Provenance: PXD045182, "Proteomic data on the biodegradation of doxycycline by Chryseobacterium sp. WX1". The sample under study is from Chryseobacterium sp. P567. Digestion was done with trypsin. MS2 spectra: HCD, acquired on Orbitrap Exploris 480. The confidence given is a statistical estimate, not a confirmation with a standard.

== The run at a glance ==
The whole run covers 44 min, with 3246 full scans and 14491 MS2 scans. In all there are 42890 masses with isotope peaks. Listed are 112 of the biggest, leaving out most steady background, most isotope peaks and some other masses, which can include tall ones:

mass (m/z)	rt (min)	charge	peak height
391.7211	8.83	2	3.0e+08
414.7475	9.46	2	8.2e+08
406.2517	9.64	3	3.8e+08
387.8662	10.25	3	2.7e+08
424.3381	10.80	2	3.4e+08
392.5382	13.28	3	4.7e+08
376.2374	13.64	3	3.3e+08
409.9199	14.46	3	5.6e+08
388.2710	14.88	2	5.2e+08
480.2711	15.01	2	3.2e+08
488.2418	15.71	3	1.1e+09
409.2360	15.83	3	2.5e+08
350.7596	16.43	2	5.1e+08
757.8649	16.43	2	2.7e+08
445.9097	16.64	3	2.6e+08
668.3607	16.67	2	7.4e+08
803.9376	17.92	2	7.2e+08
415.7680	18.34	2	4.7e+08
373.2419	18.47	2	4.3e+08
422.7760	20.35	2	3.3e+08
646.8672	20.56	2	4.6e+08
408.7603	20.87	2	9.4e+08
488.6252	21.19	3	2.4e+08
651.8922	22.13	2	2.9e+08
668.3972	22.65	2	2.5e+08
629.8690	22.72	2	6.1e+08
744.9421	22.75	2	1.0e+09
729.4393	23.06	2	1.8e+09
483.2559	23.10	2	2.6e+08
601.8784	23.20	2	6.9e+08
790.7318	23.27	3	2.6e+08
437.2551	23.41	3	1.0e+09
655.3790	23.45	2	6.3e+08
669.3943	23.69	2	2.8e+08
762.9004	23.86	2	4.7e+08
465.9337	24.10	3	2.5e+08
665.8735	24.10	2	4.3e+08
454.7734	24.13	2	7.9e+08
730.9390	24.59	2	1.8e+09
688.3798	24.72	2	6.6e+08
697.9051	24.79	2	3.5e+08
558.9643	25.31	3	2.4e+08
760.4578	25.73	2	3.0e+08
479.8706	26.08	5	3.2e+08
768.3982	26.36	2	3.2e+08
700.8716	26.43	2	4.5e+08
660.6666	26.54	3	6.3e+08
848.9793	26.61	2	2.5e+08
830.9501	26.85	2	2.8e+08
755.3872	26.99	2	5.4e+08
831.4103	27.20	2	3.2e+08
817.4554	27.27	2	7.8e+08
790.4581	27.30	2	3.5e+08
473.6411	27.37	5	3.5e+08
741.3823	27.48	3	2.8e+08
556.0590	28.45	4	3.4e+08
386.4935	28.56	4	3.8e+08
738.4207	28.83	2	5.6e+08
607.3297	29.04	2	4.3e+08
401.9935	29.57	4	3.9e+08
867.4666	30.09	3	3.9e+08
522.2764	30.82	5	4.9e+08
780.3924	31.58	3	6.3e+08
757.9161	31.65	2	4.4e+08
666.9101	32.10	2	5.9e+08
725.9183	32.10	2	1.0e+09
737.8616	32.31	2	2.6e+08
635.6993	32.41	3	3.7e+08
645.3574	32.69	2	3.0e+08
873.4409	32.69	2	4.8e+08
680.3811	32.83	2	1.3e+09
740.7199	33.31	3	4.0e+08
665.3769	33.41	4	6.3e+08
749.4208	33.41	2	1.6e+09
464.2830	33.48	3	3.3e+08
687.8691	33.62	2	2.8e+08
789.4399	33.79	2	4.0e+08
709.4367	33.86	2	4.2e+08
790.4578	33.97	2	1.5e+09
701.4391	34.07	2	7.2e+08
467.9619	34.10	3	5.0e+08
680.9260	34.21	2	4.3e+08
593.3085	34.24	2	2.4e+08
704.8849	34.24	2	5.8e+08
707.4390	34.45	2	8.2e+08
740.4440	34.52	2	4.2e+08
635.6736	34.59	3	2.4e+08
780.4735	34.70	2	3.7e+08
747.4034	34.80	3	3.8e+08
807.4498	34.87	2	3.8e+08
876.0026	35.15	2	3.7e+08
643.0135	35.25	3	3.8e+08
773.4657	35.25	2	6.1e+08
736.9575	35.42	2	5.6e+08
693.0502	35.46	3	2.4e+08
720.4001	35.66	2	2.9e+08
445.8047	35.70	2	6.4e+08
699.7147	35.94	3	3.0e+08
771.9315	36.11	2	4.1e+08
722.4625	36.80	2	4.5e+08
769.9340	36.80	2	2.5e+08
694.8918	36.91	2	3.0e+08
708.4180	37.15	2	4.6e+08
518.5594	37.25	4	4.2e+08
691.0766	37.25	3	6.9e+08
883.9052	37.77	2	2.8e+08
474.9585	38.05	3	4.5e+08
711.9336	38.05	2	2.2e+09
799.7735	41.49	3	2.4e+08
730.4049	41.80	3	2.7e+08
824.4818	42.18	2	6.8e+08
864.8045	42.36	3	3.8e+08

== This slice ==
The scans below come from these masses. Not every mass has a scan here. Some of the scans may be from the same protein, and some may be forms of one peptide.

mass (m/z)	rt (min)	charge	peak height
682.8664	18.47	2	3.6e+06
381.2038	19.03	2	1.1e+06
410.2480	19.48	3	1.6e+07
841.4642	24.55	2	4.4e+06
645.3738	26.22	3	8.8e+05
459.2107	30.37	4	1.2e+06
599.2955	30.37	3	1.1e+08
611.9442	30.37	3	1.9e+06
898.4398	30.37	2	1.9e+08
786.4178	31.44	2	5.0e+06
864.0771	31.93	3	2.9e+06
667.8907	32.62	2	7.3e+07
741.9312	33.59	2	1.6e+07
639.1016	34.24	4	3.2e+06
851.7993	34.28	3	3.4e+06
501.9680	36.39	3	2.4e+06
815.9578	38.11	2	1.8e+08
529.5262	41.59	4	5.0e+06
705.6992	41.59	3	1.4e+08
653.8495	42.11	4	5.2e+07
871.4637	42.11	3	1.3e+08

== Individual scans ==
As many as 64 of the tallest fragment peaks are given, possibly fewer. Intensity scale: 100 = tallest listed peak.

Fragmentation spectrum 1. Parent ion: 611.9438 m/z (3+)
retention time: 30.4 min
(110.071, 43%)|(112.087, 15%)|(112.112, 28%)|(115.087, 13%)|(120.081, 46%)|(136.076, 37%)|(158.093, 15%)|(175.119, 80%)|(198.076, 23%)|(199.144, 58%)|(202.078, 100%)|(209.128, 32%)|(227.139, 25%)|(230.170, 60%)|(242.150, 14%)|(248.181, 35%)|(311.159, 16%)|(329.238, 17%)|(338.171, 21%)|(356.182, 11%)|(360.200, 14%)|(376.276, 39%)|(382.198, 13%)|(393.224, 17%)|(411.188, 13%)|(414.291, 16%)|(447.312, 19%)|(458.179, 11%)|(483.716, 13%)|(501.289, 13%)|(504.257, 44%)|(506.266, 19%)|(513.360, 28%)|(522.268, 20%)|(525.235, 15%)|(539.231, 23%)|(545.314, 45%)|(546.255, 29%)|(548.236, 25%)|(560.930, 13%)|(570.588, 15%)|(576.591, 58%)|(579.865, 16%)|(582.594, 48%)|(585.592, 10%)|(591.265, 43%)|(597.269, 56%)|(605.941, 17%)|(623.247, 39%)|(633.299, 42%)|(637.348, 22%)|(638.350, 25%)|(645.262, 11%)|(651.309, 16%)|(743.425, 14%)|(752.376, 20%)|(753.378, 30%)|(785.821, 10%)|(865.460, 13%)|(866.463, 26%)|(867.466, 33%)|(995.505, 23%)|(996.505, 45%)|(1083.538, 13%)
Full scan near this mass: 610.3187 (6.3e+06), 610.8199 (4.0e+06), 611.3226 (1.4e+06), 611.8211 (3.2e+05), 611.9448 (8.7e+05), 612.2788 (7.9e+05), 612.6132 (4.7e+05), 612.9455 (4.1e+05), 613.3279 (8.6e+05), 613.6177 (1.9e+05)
Fragment annotation: 175.119 is y1, 393.224 is y3, 522.268 is y4, 651.309 is y5, 458.179 is y7(2+), 645.262 is y10(2+), 329.238 is b1, 545.314 is b3, 158.093 is y1-17, 504.257 is y4-18, 633.299 is y5-18, 605.941 is parent-18(3+), 112.087 is imm. R-17, 120.081 is imm. F, 230.170 is cleaved tag
Candidate: [TMT6plex]-VTDTC[Carbamidomethyl]IPEEEAFR + a calcium ion in place of two protons (+37.947 Da) (site open) - probable, 90%

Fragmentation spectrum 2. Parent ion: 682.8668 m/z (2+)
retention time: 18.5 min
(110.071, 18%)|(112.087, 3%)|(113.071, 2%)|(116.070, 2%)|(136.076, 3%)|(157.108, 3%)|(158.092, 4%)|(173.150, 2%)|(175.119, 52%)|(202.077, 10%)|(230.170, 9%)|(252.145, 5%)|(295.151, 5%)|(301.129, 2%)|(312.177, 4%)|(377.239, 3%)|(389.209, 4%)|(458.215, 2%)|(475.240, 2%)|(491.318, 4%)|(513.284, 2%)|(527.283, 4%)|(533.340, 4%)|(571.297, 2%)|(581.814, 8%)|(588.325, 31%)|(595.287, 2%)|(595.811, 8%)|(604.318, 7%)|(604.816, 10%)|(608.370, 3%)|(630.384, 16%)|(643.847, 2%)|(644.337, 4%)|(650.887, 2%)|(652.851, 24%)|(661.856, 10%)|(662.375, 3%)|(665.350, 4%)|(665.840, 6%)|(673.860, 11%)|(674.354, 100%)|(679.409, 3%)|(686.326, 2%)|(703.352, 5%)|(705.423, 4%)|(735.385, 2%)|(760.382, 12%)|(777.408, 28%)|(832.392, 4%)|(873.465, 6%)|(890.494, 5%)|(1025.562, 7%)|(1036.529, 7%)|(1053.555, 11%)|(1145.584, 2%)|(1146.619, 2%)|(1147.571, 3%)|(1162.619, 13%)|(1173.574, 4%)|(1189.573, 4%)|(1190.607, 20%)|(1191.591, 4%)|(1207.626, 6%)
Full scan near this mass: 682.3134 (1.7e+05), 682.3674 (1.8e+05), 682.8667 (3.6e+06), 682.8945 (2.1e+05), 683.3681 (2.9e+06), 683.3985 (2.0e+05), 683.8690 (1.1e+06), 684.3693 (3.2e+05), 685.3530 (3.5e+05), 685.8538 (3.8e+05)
Fragment annotation: 175.119 is y1, 312.177 is y2, 475.240 is y3, 588.325 is y4, 703.352 is y5, 832.392 is y6, 377.239 is b1, 533.340 is b2, 662.375 is b3, 777.408 is b4, 389.209 is b4(2+), 890.494 is b5, 1053.555 is b6, 527.283 is b6(2+), 1190.607 is b7, 595.811 is b7(2+), 157.108 is y1-18, 158.092 is y1-17, 295.151 is y2-17, 458.215 is y3-17, 571.297 is y4-17, 686.326 is y5-17, 760.382 is b4-17, 873.465 is b5-17, 1036.529 is b6-17, 1025.562 is a6, 1162.619 is a7, 673.860 is parent-18(2+), 674.354 is parent-17(2+), 301.129 is int. YH, 110.071 is imm. H, 112.087 is imm. R-17, 136.076 is imm. Y, 230.170 is cleaved tag
Candidate: [TMT6plex]-FREDLYHR - secure, 99%

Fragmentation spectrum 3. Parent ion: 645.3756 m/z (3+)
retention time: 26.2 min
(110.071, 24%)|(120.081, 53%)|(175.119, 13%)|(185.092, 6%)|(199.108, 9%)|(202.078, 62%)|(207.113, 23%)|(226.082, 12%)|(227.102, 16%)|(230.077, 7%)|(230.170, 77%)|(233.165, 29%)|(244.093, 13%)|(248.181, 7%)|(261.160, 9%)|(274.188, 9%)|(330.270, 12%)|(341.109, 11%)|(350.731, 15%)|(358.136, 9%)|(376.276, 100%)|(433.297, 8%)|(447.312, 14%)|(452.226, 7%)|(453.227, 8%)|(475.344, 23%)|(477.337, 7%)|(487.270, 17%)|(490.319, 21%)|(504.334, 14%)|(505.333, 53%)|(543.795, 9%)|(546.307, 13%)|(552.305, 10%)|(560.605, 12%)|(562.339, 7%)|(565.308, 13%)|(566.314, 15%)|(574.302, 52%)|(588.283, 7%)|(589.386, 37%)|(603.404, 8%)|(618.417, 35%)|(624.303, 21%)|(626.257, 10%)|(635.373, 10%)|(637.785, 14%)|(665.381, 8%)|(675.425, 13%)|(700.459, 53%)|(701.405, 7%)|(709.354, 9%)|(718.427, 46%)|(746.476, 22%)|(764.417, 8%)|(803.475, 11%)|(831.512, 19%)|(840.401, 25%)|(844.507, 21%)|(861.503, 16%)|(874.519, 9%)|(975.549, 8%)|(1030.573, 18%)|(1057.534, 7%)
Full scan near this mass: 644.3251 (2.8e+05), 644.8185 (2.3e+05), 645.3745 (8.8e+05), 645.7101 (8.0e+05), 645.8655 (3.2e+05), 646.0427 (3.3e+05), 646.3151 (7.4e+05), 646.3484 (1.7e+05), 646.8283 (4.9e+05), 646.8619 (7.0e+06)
Fragment annotation: 376.276 is y1, 475.344 is y2, 589.386 is y3, 718.427 is y4, 831.512 is y5, 505.333 is b2, 618.417 is b3, 746.476 is b4, 861.503 is b5, 975.549 is b6, 552.305 is b7(2+), 701.405 is y4-17, 543.795 is b7-17(2+), 330.270 is a1, 477.337 is a2, 358.136 is int. QDN, 120.081 is imm. F, 230.170 is cleaved tag
Candidate: K[TMT6plex]FIQDNQLENVK[TMT6plex] - secure, 98%

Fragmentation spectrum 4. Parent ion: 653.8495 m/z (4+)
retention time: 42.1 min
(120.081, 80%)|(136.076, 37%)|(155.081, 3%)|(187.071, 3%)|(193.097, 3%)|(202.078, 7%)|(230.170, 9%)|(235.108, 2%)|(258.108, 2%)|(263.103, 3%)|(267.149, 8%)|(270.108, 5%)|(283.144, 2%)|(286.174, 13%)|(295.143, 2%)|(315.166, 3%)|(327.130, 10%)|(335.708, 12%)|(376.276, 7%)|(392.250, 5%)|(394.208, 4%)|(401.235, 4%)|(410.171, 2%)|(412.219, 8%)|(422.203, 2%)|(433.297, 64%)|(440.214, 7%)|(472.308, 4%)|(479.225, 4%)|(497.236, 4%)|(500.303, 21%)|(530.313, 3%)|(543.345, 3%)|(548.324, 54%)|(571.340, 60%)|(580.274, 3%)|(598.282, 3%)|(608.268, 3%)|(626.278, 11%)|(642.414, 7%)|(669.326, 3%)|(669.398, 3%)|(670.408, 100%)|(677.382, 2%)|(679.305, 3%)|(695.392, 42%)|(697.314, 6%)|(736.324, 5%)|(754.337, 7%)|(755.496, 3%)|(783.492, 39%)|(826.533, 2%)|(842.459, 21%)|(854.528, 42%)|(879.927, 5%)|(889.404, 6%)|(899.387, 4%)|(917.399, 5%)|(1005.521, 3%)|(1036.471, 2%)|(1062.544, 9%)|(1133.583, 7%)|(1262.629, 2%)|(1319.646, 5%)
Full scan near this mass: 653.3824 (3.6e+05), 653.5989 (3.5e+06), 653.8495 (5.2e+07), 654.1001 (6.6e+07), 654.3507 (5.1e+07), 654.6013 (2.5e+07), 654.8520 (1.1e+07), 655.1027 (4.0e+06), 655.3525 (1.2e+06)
Fragment annotation: 376.276 is y1, 433.297 is y2, 548.324 is y3, 695.392 is y4, 842.459 is y5, 1005.521 is y6, 1062.544 is y7, 1133.583 is y8, 1262.629 is y9, 1319.646 is y10, 879.927 is y15(2+), 401.235 is b2, 500.303 is b3, 571.340 is b4, 670.408 is b5, 783.492 is b6, 854.528 is b7, 530.313 is y3-18, 677.382 is y4-18, 472.308 is a3, 543.345 is a4, 642.414 is a5, 755.496 is a6, 826.533 is a7, 155.081 is int. PG, 187.071 is int. GE, 235.108 is int. FD-28, 258.108 is int. GEA, 263.103 is int. FD, 267.149 is int. FF-28, 270.108 is int. PGN[Deamidated], 295.143 is int. FF, 327.130 is int. PGN[Deamidated]G, 410.171 is int. FFD, 440.214 is int. PGN[Deamidated]GL, 497.236 is int. PGN[Deamidated]GLG, 120.081 is imm. F, 136.076 is imm. Y, 230.170 is cleaved tag
Candidate: [TMT6plex]-GNVAVLAPGN[Deamidated]GLGEAGYFFDGK[TMT6plex] - probable, 90%

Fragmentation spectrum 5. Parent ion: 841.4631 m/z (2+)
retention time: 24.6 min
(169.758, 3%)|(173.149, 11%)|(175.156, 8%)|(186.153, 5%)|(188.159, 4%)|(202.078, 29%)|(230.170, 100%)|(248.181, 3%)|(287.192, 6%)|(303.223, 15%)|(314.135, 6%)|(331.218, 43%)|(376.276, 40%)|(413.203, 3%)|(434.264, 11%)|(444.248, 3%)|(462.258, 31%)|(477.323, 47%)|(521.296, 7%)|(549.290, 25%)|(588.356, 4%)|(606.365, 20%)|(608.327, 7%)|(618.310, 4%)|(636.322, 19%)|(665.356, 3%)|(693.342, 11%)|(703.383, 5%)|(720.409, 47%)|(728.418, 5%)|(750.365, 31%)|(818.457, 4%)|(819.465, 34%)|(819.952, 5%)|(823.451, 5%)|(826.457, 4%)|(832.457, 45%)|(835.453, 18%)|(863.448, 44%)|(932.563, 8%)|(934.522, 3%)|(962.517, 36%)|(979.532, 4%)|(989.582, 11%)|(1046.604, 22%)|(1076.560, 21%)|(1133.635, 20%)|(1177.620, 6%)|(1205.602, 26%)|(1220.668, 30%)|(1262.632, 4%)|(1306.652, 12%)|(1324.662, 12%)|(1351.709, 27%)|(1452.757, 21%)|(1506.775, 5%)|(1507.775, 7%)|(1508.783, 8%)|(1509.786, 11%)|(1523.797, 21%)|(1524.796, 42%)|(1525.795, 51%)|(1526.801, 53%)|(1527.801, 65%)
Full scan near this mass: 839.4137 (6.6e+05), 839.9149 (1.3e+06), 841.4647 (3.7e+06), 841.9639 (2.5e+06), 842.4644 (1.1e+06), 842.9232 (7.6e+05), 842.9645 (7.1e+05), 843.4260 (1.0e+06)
Fragment annotation: 376.276 is y1, 477.323 is y2, 606.365 is y3, 720.409 is y4, 932.563 is y6, 989.582 is y7, 1046.604 is y8, 1133.635 is y9, 1220.668 is y10, 1351.709 is y11, 331.218 is b1, 462.258 is b2, 549.290 is b3, 636.322 is b4, 693.342 is b5, 750.365 is b6, 863.448 is b7, 962.517 is b8, 1076.560 is b9, 1205.602 is b10, 1306.652 is b11, 588.356 is y3-18, 703.383 is y4-17, 444.248 is b2-18, 618.310 is b4-18, 303.223 is a1, 434.264 is a2, 521.296 is a3, 608.327 is a4, 835.453 is a7, 934.522 is a8, 832.457 is parent-18(2+), 230.170 is cleaved tag
Candidate: [TMT6plex]-TMSSGGLVNETK[TMT6plex] - secure, 99%

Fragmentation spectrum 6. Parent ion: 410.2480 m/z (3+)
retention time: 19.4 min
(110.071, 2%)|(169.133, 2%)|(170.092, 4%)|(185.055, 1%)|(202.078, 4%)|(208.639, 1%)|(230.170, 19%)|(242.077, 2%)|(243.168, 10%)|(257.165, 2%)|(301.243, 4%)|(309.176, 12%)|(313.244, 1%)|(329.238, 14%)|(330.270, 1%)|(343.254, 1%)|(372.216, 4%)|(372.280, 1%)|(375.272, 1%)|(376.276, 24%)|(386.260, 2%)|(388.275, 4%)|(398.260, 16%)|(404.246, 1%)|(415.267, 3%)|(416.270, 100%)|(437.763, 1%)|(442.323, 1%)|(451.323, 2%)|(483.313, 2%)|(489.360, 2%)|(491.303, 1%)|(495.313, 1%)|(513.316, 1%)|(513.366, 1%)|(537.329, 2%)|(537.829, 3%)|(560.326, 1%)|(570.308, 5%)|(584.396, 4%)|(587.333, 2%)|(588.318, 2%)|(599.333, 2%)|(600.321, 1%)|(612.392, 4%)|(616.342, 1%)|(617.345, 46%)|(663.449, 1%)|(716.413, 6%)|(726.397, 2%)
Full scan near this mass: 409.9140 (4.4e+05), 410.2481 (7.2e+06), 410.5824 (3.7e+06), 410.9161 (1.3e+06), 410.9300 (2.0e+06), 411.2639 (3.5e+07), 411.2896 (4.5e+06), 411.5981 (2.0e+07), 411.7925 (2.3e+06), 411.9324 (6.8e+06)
Fragment annotation: 376.276 is y1, 491.303 is y2, 560.326 is y3, 617.345 is y4, 309.176 is y4(2+), 716.413 is y5, 329.238 is b1, 416.270 is b2, 612.392 is b4, 599.333 is y4-18, 600.321 is y4-17, 398.260 is b2-18, 495.313 is b3-18, 301.243 is a1, 388.275 is a2, 584.396 is a4, 404.246 is parent-18(3+), 185.055 is int. S[Dehydrated]D, 242.077 is int. GS[Dehydrated]D, 230.170 is cleaved tag
Candidate: [TMT6plex]-VSPVGS[Dehydrated]DK[TMT6plex] - probable, 85%

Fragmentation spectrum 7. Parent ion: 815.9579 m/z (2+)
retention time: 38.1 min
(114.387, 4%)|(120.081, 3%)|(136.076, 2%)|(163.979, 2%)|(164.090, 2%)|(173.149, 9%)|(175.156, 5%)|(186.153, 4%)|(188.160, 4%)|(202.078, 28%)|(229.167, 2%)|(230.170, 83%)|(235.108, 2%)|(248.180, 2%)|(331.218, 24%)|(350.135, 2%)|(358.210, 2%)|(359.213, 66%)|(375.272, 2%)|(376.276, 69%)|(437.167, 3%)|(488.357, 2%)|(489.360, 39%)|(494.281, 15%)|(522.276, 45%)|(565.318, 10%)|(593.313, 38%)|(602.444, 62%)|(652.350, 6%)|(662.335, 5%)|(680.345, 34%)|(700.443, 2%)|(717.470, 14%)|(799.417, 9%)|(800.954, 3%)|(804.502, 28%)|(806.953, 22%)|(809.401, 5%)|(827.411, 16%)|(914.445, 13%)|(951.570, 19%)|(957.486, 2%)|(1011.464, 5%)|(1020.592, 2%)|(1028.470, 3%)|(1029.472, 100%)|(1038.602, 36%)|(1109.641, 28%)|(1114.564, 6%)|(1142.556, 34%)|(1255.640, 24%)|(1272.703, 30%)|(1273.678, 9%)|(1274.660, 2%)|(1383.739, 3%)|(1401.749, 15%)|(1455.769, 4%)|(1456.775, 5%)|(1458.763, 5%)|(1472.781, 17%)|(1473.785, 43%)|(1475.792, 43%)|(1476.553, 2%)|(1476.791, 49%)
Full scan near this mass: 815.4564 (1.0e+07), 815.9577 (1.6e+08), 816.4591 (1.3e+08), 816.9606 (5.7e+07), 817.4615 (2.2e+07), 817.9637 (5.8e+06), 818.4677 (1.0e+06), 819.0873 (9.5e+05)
Fragment annotation: 376.276 is y1, 489.360 is y2, 602.444 is y3, 717.470 is y4, 804.502 is y5, 951.570 is y6, 1038.602 is y7, 1109.641 is y8, 1272.703 is y9, 359.213 is b1, 522.276 is b2, 593.313 is b3, 680.345 is b4, 827.411 is b5, 914.445 is b6, 1029.472 is b7, 1142.556 is b8, 1255.640 is b9, 700.443 is y4-17, 1020.592 is y7-18, 662.335 is b4-18, 809.401 is b5-18, 1011.464 is b7-18, 331.218 is a1, 494.281 is a2, 565.318 is a3, 652.350 is a4, 799.417 is a5, 1114.564 is a8, 806.953 is parent-18(2+), 235.108 is int. YA, 350.135 is int. FSD, 437.167 is int. SFSD, 120.081 is imm. F, 136.076 is imm. Y, 230.170 is cleaved tag
Candidate: [TMT6plex]-EYASFSDILK[TMT6plex] - secure, 99%

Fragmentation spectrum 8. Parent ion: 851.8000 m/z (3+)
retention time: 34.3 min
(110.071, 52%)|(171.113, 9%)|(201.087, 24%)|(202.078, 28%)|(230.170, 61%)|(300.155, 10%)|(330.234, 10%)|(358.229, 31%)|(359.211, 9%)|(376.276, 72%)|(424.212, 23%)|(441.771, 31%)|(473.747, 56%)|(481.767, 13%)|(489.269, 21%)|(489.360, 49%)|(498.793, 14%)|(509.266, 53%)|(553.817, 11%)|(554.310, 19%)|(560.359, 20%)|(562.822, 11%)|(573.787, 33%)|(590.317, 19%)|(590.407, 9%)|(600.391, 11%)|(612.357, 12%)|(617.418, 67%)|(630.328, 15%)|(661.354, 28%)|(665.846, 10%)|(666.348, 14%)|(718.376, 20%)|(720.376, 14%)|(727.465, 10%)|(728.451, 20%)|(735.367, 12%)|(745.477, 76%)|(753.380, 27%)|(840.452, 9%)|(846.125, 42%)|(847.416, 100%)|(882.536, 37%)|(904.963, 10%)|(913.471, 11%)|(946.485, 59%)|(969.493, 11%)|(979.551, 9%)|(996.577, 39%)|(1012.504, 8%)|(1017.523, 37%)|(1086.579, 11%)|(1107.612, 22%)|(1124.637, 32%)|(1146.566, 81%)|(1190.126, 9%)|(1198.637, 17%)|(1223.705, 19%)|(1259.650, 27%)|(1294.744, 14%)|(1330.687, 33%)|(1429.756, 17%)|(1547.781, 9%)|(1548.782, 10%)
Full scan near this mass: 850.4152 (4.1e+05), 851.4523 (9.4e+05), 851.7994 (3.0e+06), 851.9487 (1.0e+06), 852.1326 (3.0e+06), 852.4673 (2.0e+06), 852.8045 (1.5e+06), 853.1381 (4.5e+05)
Fragment annotation: 376.276 is y1, 489.360 is y2, 617.418 is y3, 745.477 is y4, 882.536 is y5, 441.771 is y5(2+), 996.577 is y6, 498.793 is y6(2+), 1124.637 is y7, 562.822 is y7(2+), 1223.705 is y8, 612.357 is y8(2+), 1294.744 is y9, 358.229 is b1, 489.269 is b2, 590.317 is b3, 661.354 is b4, 718.376 is b5, 847.416 is b6, 946.485 is b7, 1017.523 is b8, 1146.566 is b9, 1259.650 is b10, 1330.687 is b11, 1429.756 is b12, 904.963 is b15(2+), 600.391 is y3-17, 727.465 is y4-18, 728.451 is y4-17, 979.551 is y6-17, 1107.612 is y7-17, 554.310 is y7-17(2+), 330.234 is a1, 846.125 is parent-17(3+), 171.113 is int. VA, 201.087 is int. AE, 300.155 is int. EVA, 110.071 is imm. H, 230.170 is cleaved tag
Candidate: [TMT6plex]-QMTAGEVAELAVQNHQQLK[TMT6plex] - secure, 99%

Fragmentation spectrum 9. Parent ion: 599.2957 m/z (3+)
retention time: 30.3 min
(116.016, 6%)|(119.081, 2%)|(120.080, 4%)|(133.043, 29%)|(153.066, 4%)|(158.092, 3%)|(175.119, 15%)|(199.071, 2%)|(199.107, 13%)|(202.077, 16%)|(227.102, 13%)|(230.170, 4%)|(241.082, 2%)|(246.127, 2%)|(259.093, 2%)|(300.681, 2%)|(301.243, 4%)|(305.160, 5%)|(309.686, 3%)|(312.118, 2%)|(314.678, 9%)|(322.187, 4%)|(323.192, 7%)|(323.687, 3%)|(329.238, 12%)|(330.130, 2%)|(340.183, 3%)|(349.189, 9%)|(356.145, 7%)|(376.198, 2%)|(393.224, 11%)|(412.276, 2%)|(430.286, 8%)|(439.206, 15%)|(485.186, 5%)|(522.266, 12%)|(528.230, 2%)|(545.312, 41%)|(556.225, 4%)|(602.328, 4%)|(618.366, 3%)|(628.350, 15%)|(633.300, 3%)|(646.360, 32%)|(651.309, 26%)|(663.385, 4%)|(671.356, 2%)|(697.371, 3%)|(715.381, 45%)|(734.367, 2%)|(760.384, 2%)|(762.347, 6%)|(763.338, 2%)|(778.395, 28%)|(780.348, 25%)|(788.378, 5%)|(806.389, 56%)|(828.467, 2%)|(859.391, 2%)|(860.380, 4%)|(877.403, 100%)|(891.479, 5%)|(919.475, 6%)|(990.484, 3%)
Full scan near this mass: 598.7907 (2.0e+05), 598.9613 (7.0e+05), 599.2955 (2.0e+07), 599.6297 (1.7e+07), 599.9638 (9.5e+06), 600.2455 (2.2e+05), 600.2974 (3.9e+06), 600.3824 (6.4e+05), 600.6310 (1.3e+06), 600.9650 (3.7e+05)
Against scan 1, the neutral mass is about 37.94 Da lighter. Recurring here: scan 1's b1, b3, y1, y3, y4 and y5. Shifted by that mass, divided by the ion's charge: scan 1's y7(2+) to 439.206.
Fragment annotation: 175.119 is y1, 322.187 is y2, 393.224 is y3, 522.266 is y4, 651.309 is y5, 780.348 is y6, 877.403 is y7, 439.206 is y7(2+), 990.484 is y8, 329.238 is b1, 430.286 is b2, 545.312 is b3, 646.360 is b4, 806.389 is b5, 919.475 is b6, 158.092 is y1-17, 305.160 is y2-17, 376.198 is y3-17, 633.300 is y5-18, 762.347 is y6-18, 859.391 is y7-18, 860.380 is y7-17, 412.276 is b2-18, 628.350 is b4-18, 788.378 is b5-18, 301.243 is a1, 618.366 is a4, 778.395 is a5, 891.479 is a6, 199.107 is int. PE-28, 227.102 is int. PE, 241.082 is int. EE-18, 259.093 is int. EE, 312.118 is int. EEA-18, 330.130 is int. EEA, 340.183 is int. IPE, 356.145 is int. PEE, 485.186 is int. PEEE, 556.225 is int. PEEEA, 120.080 is imm. F, 133.043 is imm. C(cam), 230.170 is cleaved tag
Candidate: [TMT6plex]-VTDTC[Carbamidomethyl]IPEEEAFR - secure, 99%

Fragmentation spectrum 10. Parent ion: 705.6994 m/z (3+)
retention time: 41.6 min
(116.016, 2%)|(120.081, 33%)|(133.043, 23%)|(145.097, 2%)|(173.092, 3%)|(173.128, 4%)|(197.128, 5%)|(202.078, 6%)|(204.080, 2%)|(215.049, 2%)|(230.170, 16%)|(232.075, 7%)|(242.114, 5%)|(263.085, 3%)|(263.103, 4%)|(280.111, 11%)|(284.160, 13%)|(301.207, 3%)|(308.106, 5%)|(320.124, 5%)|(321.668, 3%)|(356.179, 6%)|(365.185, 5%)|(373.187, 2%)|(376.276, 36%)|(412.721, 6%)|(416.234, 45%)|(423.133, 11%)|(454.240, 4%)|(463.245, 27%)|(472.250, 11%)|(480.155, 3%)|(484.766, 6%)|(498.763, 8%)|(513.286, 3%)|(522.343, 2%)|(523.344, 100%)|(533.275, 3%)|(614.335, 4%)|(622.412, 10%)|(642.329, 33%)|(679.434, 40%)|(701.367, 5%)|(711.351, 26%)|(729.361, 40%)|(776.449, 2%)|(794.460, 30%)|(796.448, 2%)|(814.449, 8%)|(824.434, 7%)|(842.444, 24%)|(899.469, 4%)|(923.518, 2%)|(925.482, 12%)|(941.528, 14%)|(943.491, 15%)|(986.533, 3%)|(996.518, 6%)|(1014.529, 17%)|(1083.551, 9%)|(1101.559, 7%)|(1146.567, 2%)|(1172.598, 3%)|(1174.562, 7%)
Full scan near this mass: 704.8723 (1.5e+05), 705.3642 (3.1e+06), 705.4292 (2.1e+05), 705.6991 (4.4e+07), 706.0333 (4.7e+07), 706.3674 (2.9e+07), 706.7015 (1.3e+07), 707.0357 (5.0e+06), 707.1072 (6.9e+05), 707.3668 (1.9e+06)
Fragment annotation: 376.276 is y1, 523.344 is y2, 622.412 is y3, 679.434 is y4, 794.460 is y5, 941.528 is y6, 1101.559 is y7, 1172.598 is y8, 301.207 is b1, 416.234 is b2, 513.286 is b3, 642.329 is b4, 729.361 is b5, 842.444 is b6, 943.491 is b7, 1014.529 is b8, 1174.562 is b9, 776.449 is y5-18, 923.518 is y6-18, 1083.551 is y7-18, 711.351 is b5-18, 824.434 is b6-18, 925.482 is b7-18, 996.518 is b8-18, 614.335 is a4, 701.367 is a5, 814.449 is a6, 986.533 is a8, 1146.567 is a9, 145.097 is int. TA-28, 173.092 is int. TA, 204.080 is int. AC[Carbamidomethyl]-28, 232.075 is int. AC[Carbamidomethyl], 263.103 is int. FD, 280.111 is int. C[Carbamidomethyl]F-28, 308.106 is int. C[Carbamidomethyl]F, 320.124 is int. FDG, 423.133 is int. C[Carbamidomethyl]FD, 480.155 is int. C[Carbamidomethyl]FDG, 120.081 is imm. F, 133.043 is imm. C(cam), 230.170 is cleaved tag
Candidate: [TMT6plex]-ADPESLTAC[Carbamidomethyl]FDGVFK[TMT6plex] - secure, 99%

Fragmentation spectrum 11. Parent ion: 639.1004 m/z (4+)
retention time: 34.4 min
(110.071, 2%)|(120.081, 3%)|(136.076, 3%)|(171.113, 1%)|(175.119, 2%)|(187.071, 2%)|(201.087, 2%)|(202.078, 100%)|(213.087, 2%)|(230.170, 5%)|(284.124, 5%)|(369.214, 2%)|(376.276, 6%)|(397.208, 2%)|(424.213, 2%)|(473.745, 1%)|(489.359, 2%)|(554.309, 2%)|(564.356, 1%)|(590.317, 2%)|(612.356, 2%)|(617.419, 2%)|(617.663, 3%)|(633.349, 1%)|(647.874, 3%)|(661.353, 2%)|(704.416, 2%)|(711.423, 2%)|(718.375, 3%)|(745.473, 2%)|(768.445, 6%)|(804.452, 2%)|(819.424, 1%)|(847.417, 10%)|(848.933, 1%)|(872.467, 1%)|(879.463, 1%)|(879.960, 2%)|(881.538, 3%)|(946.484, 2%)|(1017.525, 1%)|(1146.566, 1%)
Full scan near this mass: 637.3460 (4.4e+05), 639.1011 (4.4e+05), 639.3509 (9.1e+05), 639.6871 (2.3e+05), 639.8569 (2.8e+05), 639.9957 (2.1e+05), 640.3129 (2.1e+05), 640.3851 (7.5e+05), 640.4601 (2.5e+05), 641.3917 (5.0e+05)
The same neutral mass as scan 8, in a different charge state and at about the same time. The peaks in common include that scan's b7, b8, b9, y1, y2, y3, y4 and y8(2+).
Fragment annotation: 376.276 is y1, 489.359 is y2, 617.419 is y3, 745.473 is y4, 612.356 is y8(2+), 647.874 is y9(2+), 704.416 is y10(2+), 804.452 is y12(2+), 590.317 is b3, 661.353 is b4, 718.375 is b5, 847.417 is b6, 946.484 is b7, 1017.525 is b8, 1146.566 is b9, 554.309 is y7-17(2+), 819.424 is a6, 110.071 is imm. H, 230.170 is cleaved tag
Candidate: [TMT6plex]-QMTAGEVAELAVQNHQQLK[TMT6plex] - secure, 99%

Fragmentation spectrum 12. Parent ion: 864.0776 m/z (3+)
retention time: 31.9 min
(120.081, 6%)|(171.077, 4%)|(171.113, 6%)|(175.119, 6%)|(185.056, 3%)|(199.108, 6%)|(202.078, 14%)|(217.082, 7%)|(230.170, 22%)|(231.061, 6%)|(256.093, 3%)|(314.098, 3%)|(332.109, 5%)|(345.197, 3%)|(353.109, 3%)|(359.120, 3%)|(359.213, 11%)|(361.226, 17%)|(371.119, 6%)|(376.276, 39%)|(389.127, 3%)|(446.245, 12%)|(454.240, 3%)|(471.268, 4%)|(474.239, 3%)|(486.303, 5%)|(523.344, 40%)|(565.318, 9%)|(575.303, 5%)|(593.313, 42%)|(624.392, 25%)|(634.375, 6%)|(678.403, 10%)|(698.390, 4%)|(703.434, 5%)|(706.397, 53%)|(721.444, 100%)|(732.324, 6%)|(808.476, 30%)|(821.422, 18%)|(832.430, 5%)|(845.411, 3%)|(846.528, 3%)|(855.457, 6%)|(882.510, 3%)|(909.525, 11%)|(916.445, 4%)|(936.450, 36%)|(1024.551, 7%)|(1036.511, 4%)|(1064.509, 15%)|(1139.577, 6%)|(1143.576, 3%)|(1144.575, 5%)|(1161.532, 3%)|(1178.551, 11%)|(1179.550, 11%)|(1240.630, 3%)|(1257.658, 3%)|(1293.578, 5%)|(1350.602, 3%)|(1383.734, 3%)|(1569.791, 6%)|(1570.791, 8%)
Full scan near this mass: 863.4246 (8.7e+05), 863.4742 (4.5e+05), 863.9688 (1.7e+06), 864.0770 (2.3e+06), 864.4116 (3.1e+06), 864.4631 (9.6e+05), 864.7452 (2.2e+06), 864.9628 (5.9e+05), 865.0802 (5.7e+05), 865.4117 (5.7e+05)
Fragment annotation: 376.276 is y1, 523.344 is y2, 624.392 is y3, 721.444 is y4, 361.226 is y4(2+), 808.476 is y5, 909.525 is y6, 1024.551 is y7, 1139.577 is y8, 1240.630 is y9, 359.213 is b1, 446.245 is b2, 593.313 is b3, 706.397 is b4, 821.422 is b5, 936.450 is b6, 1064.509 is b7, 1178.551 is b8, 1293.578 is b9, 1350.602 is b10, 703.434 is y4-18, 575.303 is b3-18, 1161.532 is b8-17, 565.318 is a3, 678.403 is a4, 1036.511 is a7, 171.113 is int. PT-28, 199.108 is int. PT, 217.082 is int. TD, 231.061 is int. N[Deamidated]D, 314.098 is int. TDD-18, 332.109 is int. TDD, 359.120 is int. N[Deamidated]DQ, 389.127 is int. N[Deamidated]GTD, 120.081 is imm. F, 230.170 is cleaved tag, 1179.550 is b8 M+1
Candidate: [TMT6plex]-ESFIN[Deamidated]DQNN[Deamidated]GTDDTSPTFK[TMT6plex] - probable, 90%; else [TMT6plex]-ESFIN[Deamidated]DQN[Deamidated]NGTDDTSPTFK[TMT6plex] - outside chance, 5%

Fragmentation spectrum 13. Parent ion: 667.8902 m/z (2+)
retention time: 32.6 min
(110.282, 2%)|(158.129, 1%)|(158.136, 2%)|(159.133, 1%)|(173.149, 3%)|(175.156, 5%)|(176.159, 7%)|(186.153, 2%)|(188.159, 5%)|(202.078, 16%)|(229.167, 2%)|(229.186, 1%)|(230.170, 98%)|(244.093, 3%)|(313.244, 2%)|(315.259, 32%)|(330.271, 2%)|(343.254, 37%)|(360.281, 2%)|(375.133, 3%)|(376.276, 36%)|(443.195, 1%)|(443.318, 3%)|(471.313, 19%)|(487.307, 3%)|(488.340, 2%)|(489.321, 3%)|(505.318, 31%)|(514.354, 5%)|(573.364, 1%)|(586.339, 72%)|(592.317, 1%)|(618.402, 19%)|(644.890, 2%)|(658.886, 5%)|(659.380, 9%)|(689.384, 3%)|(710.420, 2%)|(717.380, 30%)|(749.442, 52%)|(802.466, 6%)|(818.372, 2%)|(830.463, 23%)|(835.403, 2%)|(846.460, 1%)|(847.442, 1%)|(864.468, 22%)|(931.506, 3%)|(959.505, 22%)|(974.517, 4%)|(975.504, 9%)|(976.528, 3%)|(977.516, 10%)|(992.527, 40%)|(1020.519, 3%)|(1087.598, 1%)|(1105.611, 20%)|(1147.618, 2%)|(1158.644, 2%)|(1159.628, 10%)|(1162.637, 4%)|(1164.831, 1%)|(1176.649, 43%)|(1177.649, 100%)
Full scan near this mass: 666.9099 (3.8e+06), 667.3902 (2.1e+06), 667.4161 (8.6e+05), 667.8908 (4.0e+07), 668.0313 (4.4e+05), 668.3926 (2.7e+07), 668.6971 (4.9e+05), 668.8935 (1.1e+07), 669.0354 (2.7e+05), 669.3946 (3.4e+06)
Fragment annotation: 376.276 is y1, 505.318 is y2, 618.402 is y3, 749.442 is y4, 864.468 is y5, 992.527 is y6, 343.254 is b1, 471.313 is b2, 586.339 is b3, 717.380 is b4, 830.463 is b5, 959.505 is b6, 487.307 is y2-18, 846.460 is y5-18, 847.442 is y5-17, 974.517 is y6-18, 975.504 is y6-17, 315.259 is a1, 443.318 is a2, 689.384 is a4, 802.466 is a5, 931.506 is a6, 658.886 is parent-18(2+), 659.380 is parent-17(2+), 244.093 is int. QD, 375.133 is int. QDM, 230.170 is cleaved tag
Candidate: [TMT6plex]-IQDMIEK[TMT6plex] - secure, 99%

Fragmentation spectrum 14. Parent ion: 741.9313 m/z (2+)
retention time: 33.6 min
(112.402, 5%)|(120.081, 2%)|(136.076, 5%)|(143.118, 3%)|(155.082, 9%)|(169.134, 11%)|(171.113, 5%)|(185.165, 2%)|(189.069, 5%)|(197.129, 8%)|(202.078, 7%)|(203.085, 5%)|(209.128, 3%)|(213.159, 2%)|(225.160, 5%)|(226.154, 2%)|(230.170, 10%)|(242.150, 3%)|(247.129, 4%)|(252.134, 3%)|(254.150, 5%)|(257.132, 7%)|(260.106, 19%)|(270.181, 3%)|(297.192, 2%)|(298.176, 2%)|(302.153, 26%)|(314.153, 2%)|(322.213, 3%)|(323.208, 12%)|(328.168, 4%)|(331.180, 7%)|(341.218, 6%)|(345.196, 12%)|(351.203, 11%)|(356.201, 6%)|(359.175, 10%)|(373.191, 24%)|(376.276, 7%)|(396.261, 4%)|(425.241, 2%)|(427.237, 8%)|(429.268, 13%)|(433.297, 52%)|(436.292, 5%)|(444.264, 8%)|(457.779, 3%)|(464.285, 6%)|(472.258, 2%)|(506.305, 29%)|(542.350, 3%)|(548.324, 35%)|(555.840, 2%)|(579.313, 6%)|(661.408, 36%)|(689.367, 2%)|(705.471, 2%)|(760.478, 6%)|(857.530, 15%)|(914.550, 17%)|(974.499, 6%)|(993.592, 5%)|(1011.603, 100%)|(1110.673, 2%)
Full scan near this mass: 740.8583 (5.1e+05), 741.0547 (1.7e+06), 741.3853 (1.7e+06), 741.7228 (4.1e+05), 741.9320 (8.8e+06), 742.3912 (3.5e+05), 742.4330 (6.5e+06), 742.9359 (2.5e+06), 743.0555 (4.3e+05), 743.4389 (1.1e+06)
Fragment annotation: 376.276 is y1, 433.297 is y2, 548.324 is y3, 661.408 is y4, 760.478 is y5, 857.530 is y6, 429.268 is y6(2+), 914.550 is y7, 457.779 is y7(2+), 1011.603 is y8, 506.305 is y8(2+), 1110.673 is y9, 555.840 is y9(2+), 171.113 is b2, 302.153 is b3, 373.191 is b4, 472.258 is b5, 993.592 is y8-18, 143.118 is a2, 345.196 is a4, 444.264 is a5, 155.082 is int. PG, 169.134 is int. VP-28, 185.165 is int. VL-28, 189.069 is int. GM, 197.129 is int. VP, 203.085 is int. MA, 213.159 is int. VL, 252.134 is int. PGP, 254.150 is int. VPG, 260.106 is int. GMA, 351.203 is int. VPGP, 359.175 is int. GMAV, 425.241 is int. PVLD, 464.285 is int. PGPVL, 579.313 is int. PGPVLD, 230.170 is cleaved tag
Candidate: LGMAVPGPVLDGK[TMT6plex] - secure, 99%

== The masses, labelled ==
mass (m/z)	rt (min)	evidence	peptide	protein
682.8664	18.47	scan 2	[TMT6plex]-FREDLYHR	Sigma-54-dependent Fis family transcriptional regulator (A0A1Z3VZM3)
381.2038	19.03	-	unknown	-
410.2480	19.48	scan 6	[TMT6plex]-VSPVGS[Dehydrated]DK[TMT6plex]	Sigma-54-dependent Fis family transcriptional regulator (A0A1Z3VZM3)
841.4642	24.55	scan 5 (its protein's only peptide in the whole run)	[TMT6plex]-TMSSGGLVNETK[TMT6plex]	TonB-dependent receptor (A0A411DM63) (rests on one peptide)
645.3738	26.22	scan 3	K[TMT6plex]FIQDNQLENVK[TMT6plex]	Glucokinase (A0A411DQJ4)
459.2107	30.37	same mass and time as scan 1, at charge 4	[TMT6plex]-VTDTC[Carbamidomethyl]IPEEEAFR plus a calcium ion in place of two protons (+37.947 Da), site not determined	Deoxyhypusine synthase (A0A411DKD4)
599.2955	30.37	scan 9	[TMT6plex]-VTDTC[Carbamidomethyl]IPEEEAFR	Deoxyhypusine synthase (A0A411DKD4)
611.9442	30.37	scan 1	[TMT6plex]-VTDTC[Carbamidomethyl]IPEEEAFR + a calcium ion in place of two protons (+37.947 Da) (site open)	Deoxyhypusine synthase (A0A411DKD4)
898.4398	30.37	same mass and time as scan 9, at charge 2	[TMT6plex]-VTDTC[Carbamidomethyl]IPEEEAFR	Deoxyhypusine synthase (A0A411DKD4)
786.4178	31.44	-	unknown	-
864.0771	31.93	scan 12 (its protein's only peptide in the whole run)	[TMT6plex]-ESFIN[Deamidated]DQNN[Deamidated]GTDDTSPTFK[TMT6plex] (site uncertain)	TraR/DksA family transcriptional regulator (A0A1Z3W5J0) (rests on one peptide)
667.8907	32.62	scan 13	[TMT6plex]-IQDMIEK[TMT6plex]	Sigma-54-dependent Fis family transcriptional regulator (A0A1Z3VZM3)
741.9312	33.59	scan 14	LGMAVPGPVLDGK[TMT6plex]	Glucokinase (A0A411DQJ4)
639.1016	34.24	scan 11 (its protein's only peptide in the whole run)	[TMT6plex]-QMTAGEVAELAVQNHQQLK[TMT6plex]	TolC family protein (A0A411DLX9) (rests on one peptide)
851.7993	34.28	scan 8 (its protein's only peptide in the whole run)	[TMT6plex]-QMTAGEVAELAVQNHQQLK[TMT6plex]	TolC family protein (A0A411DLX9) (rests on one peptide)
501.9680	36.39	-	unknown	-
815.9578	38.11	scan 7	[TMT6plex]-EYASFSDILK[TMT6plex]	Glucokinase (A0A411DQJ4)
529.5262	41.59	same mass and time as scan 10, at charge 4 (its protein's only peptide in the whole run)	[TMT6plex]-ADPESLTAC[Carbamidomethyl]FDGVFK[TMT6plex]	Ferritin (A0A1Z3W1B4) (rests on one peptide)
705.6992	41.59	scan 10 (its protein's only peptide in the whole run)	[TMT6plex]-ADPESLTAC[Carbamidomethyl]FDGVFK[TMT6plex]	Ferritin (A0A1Z3W1B4) (rests on one peptide)
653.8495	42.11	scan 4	[TMT6plex]-GNVAVLAPGN[Deamidated]GLGEAGYFFDGK[TMT6plex]	Glucokinase (A0A411DQJ4)
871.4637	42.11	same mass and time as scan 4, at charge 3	[TMT6plex]-GNVAVLAPGN[Deamidated]GLGEAGYFFDGK[TMT6plex]	Glucokinase (A0A411DQJ4)

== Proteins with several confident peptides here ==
- Scans 2, 6 and 13: 3 peptides of Sigma-54-dependent Fis family transcriptional regulator (EG352_01895, A0A1Z3VZM3, Chryseobacterium indologenes). These scans cover residues 158-164, 269-276 and 301-308 of its 394 residues.
- Scans 3, 4, 7 and 14: 4 peptides of Glucokinase (EU348_16205, A0A411DQJ4, Chryseobacterium indologenes). These scans cover residues 58-79, 81-93 and 150-171 of its 349 residues.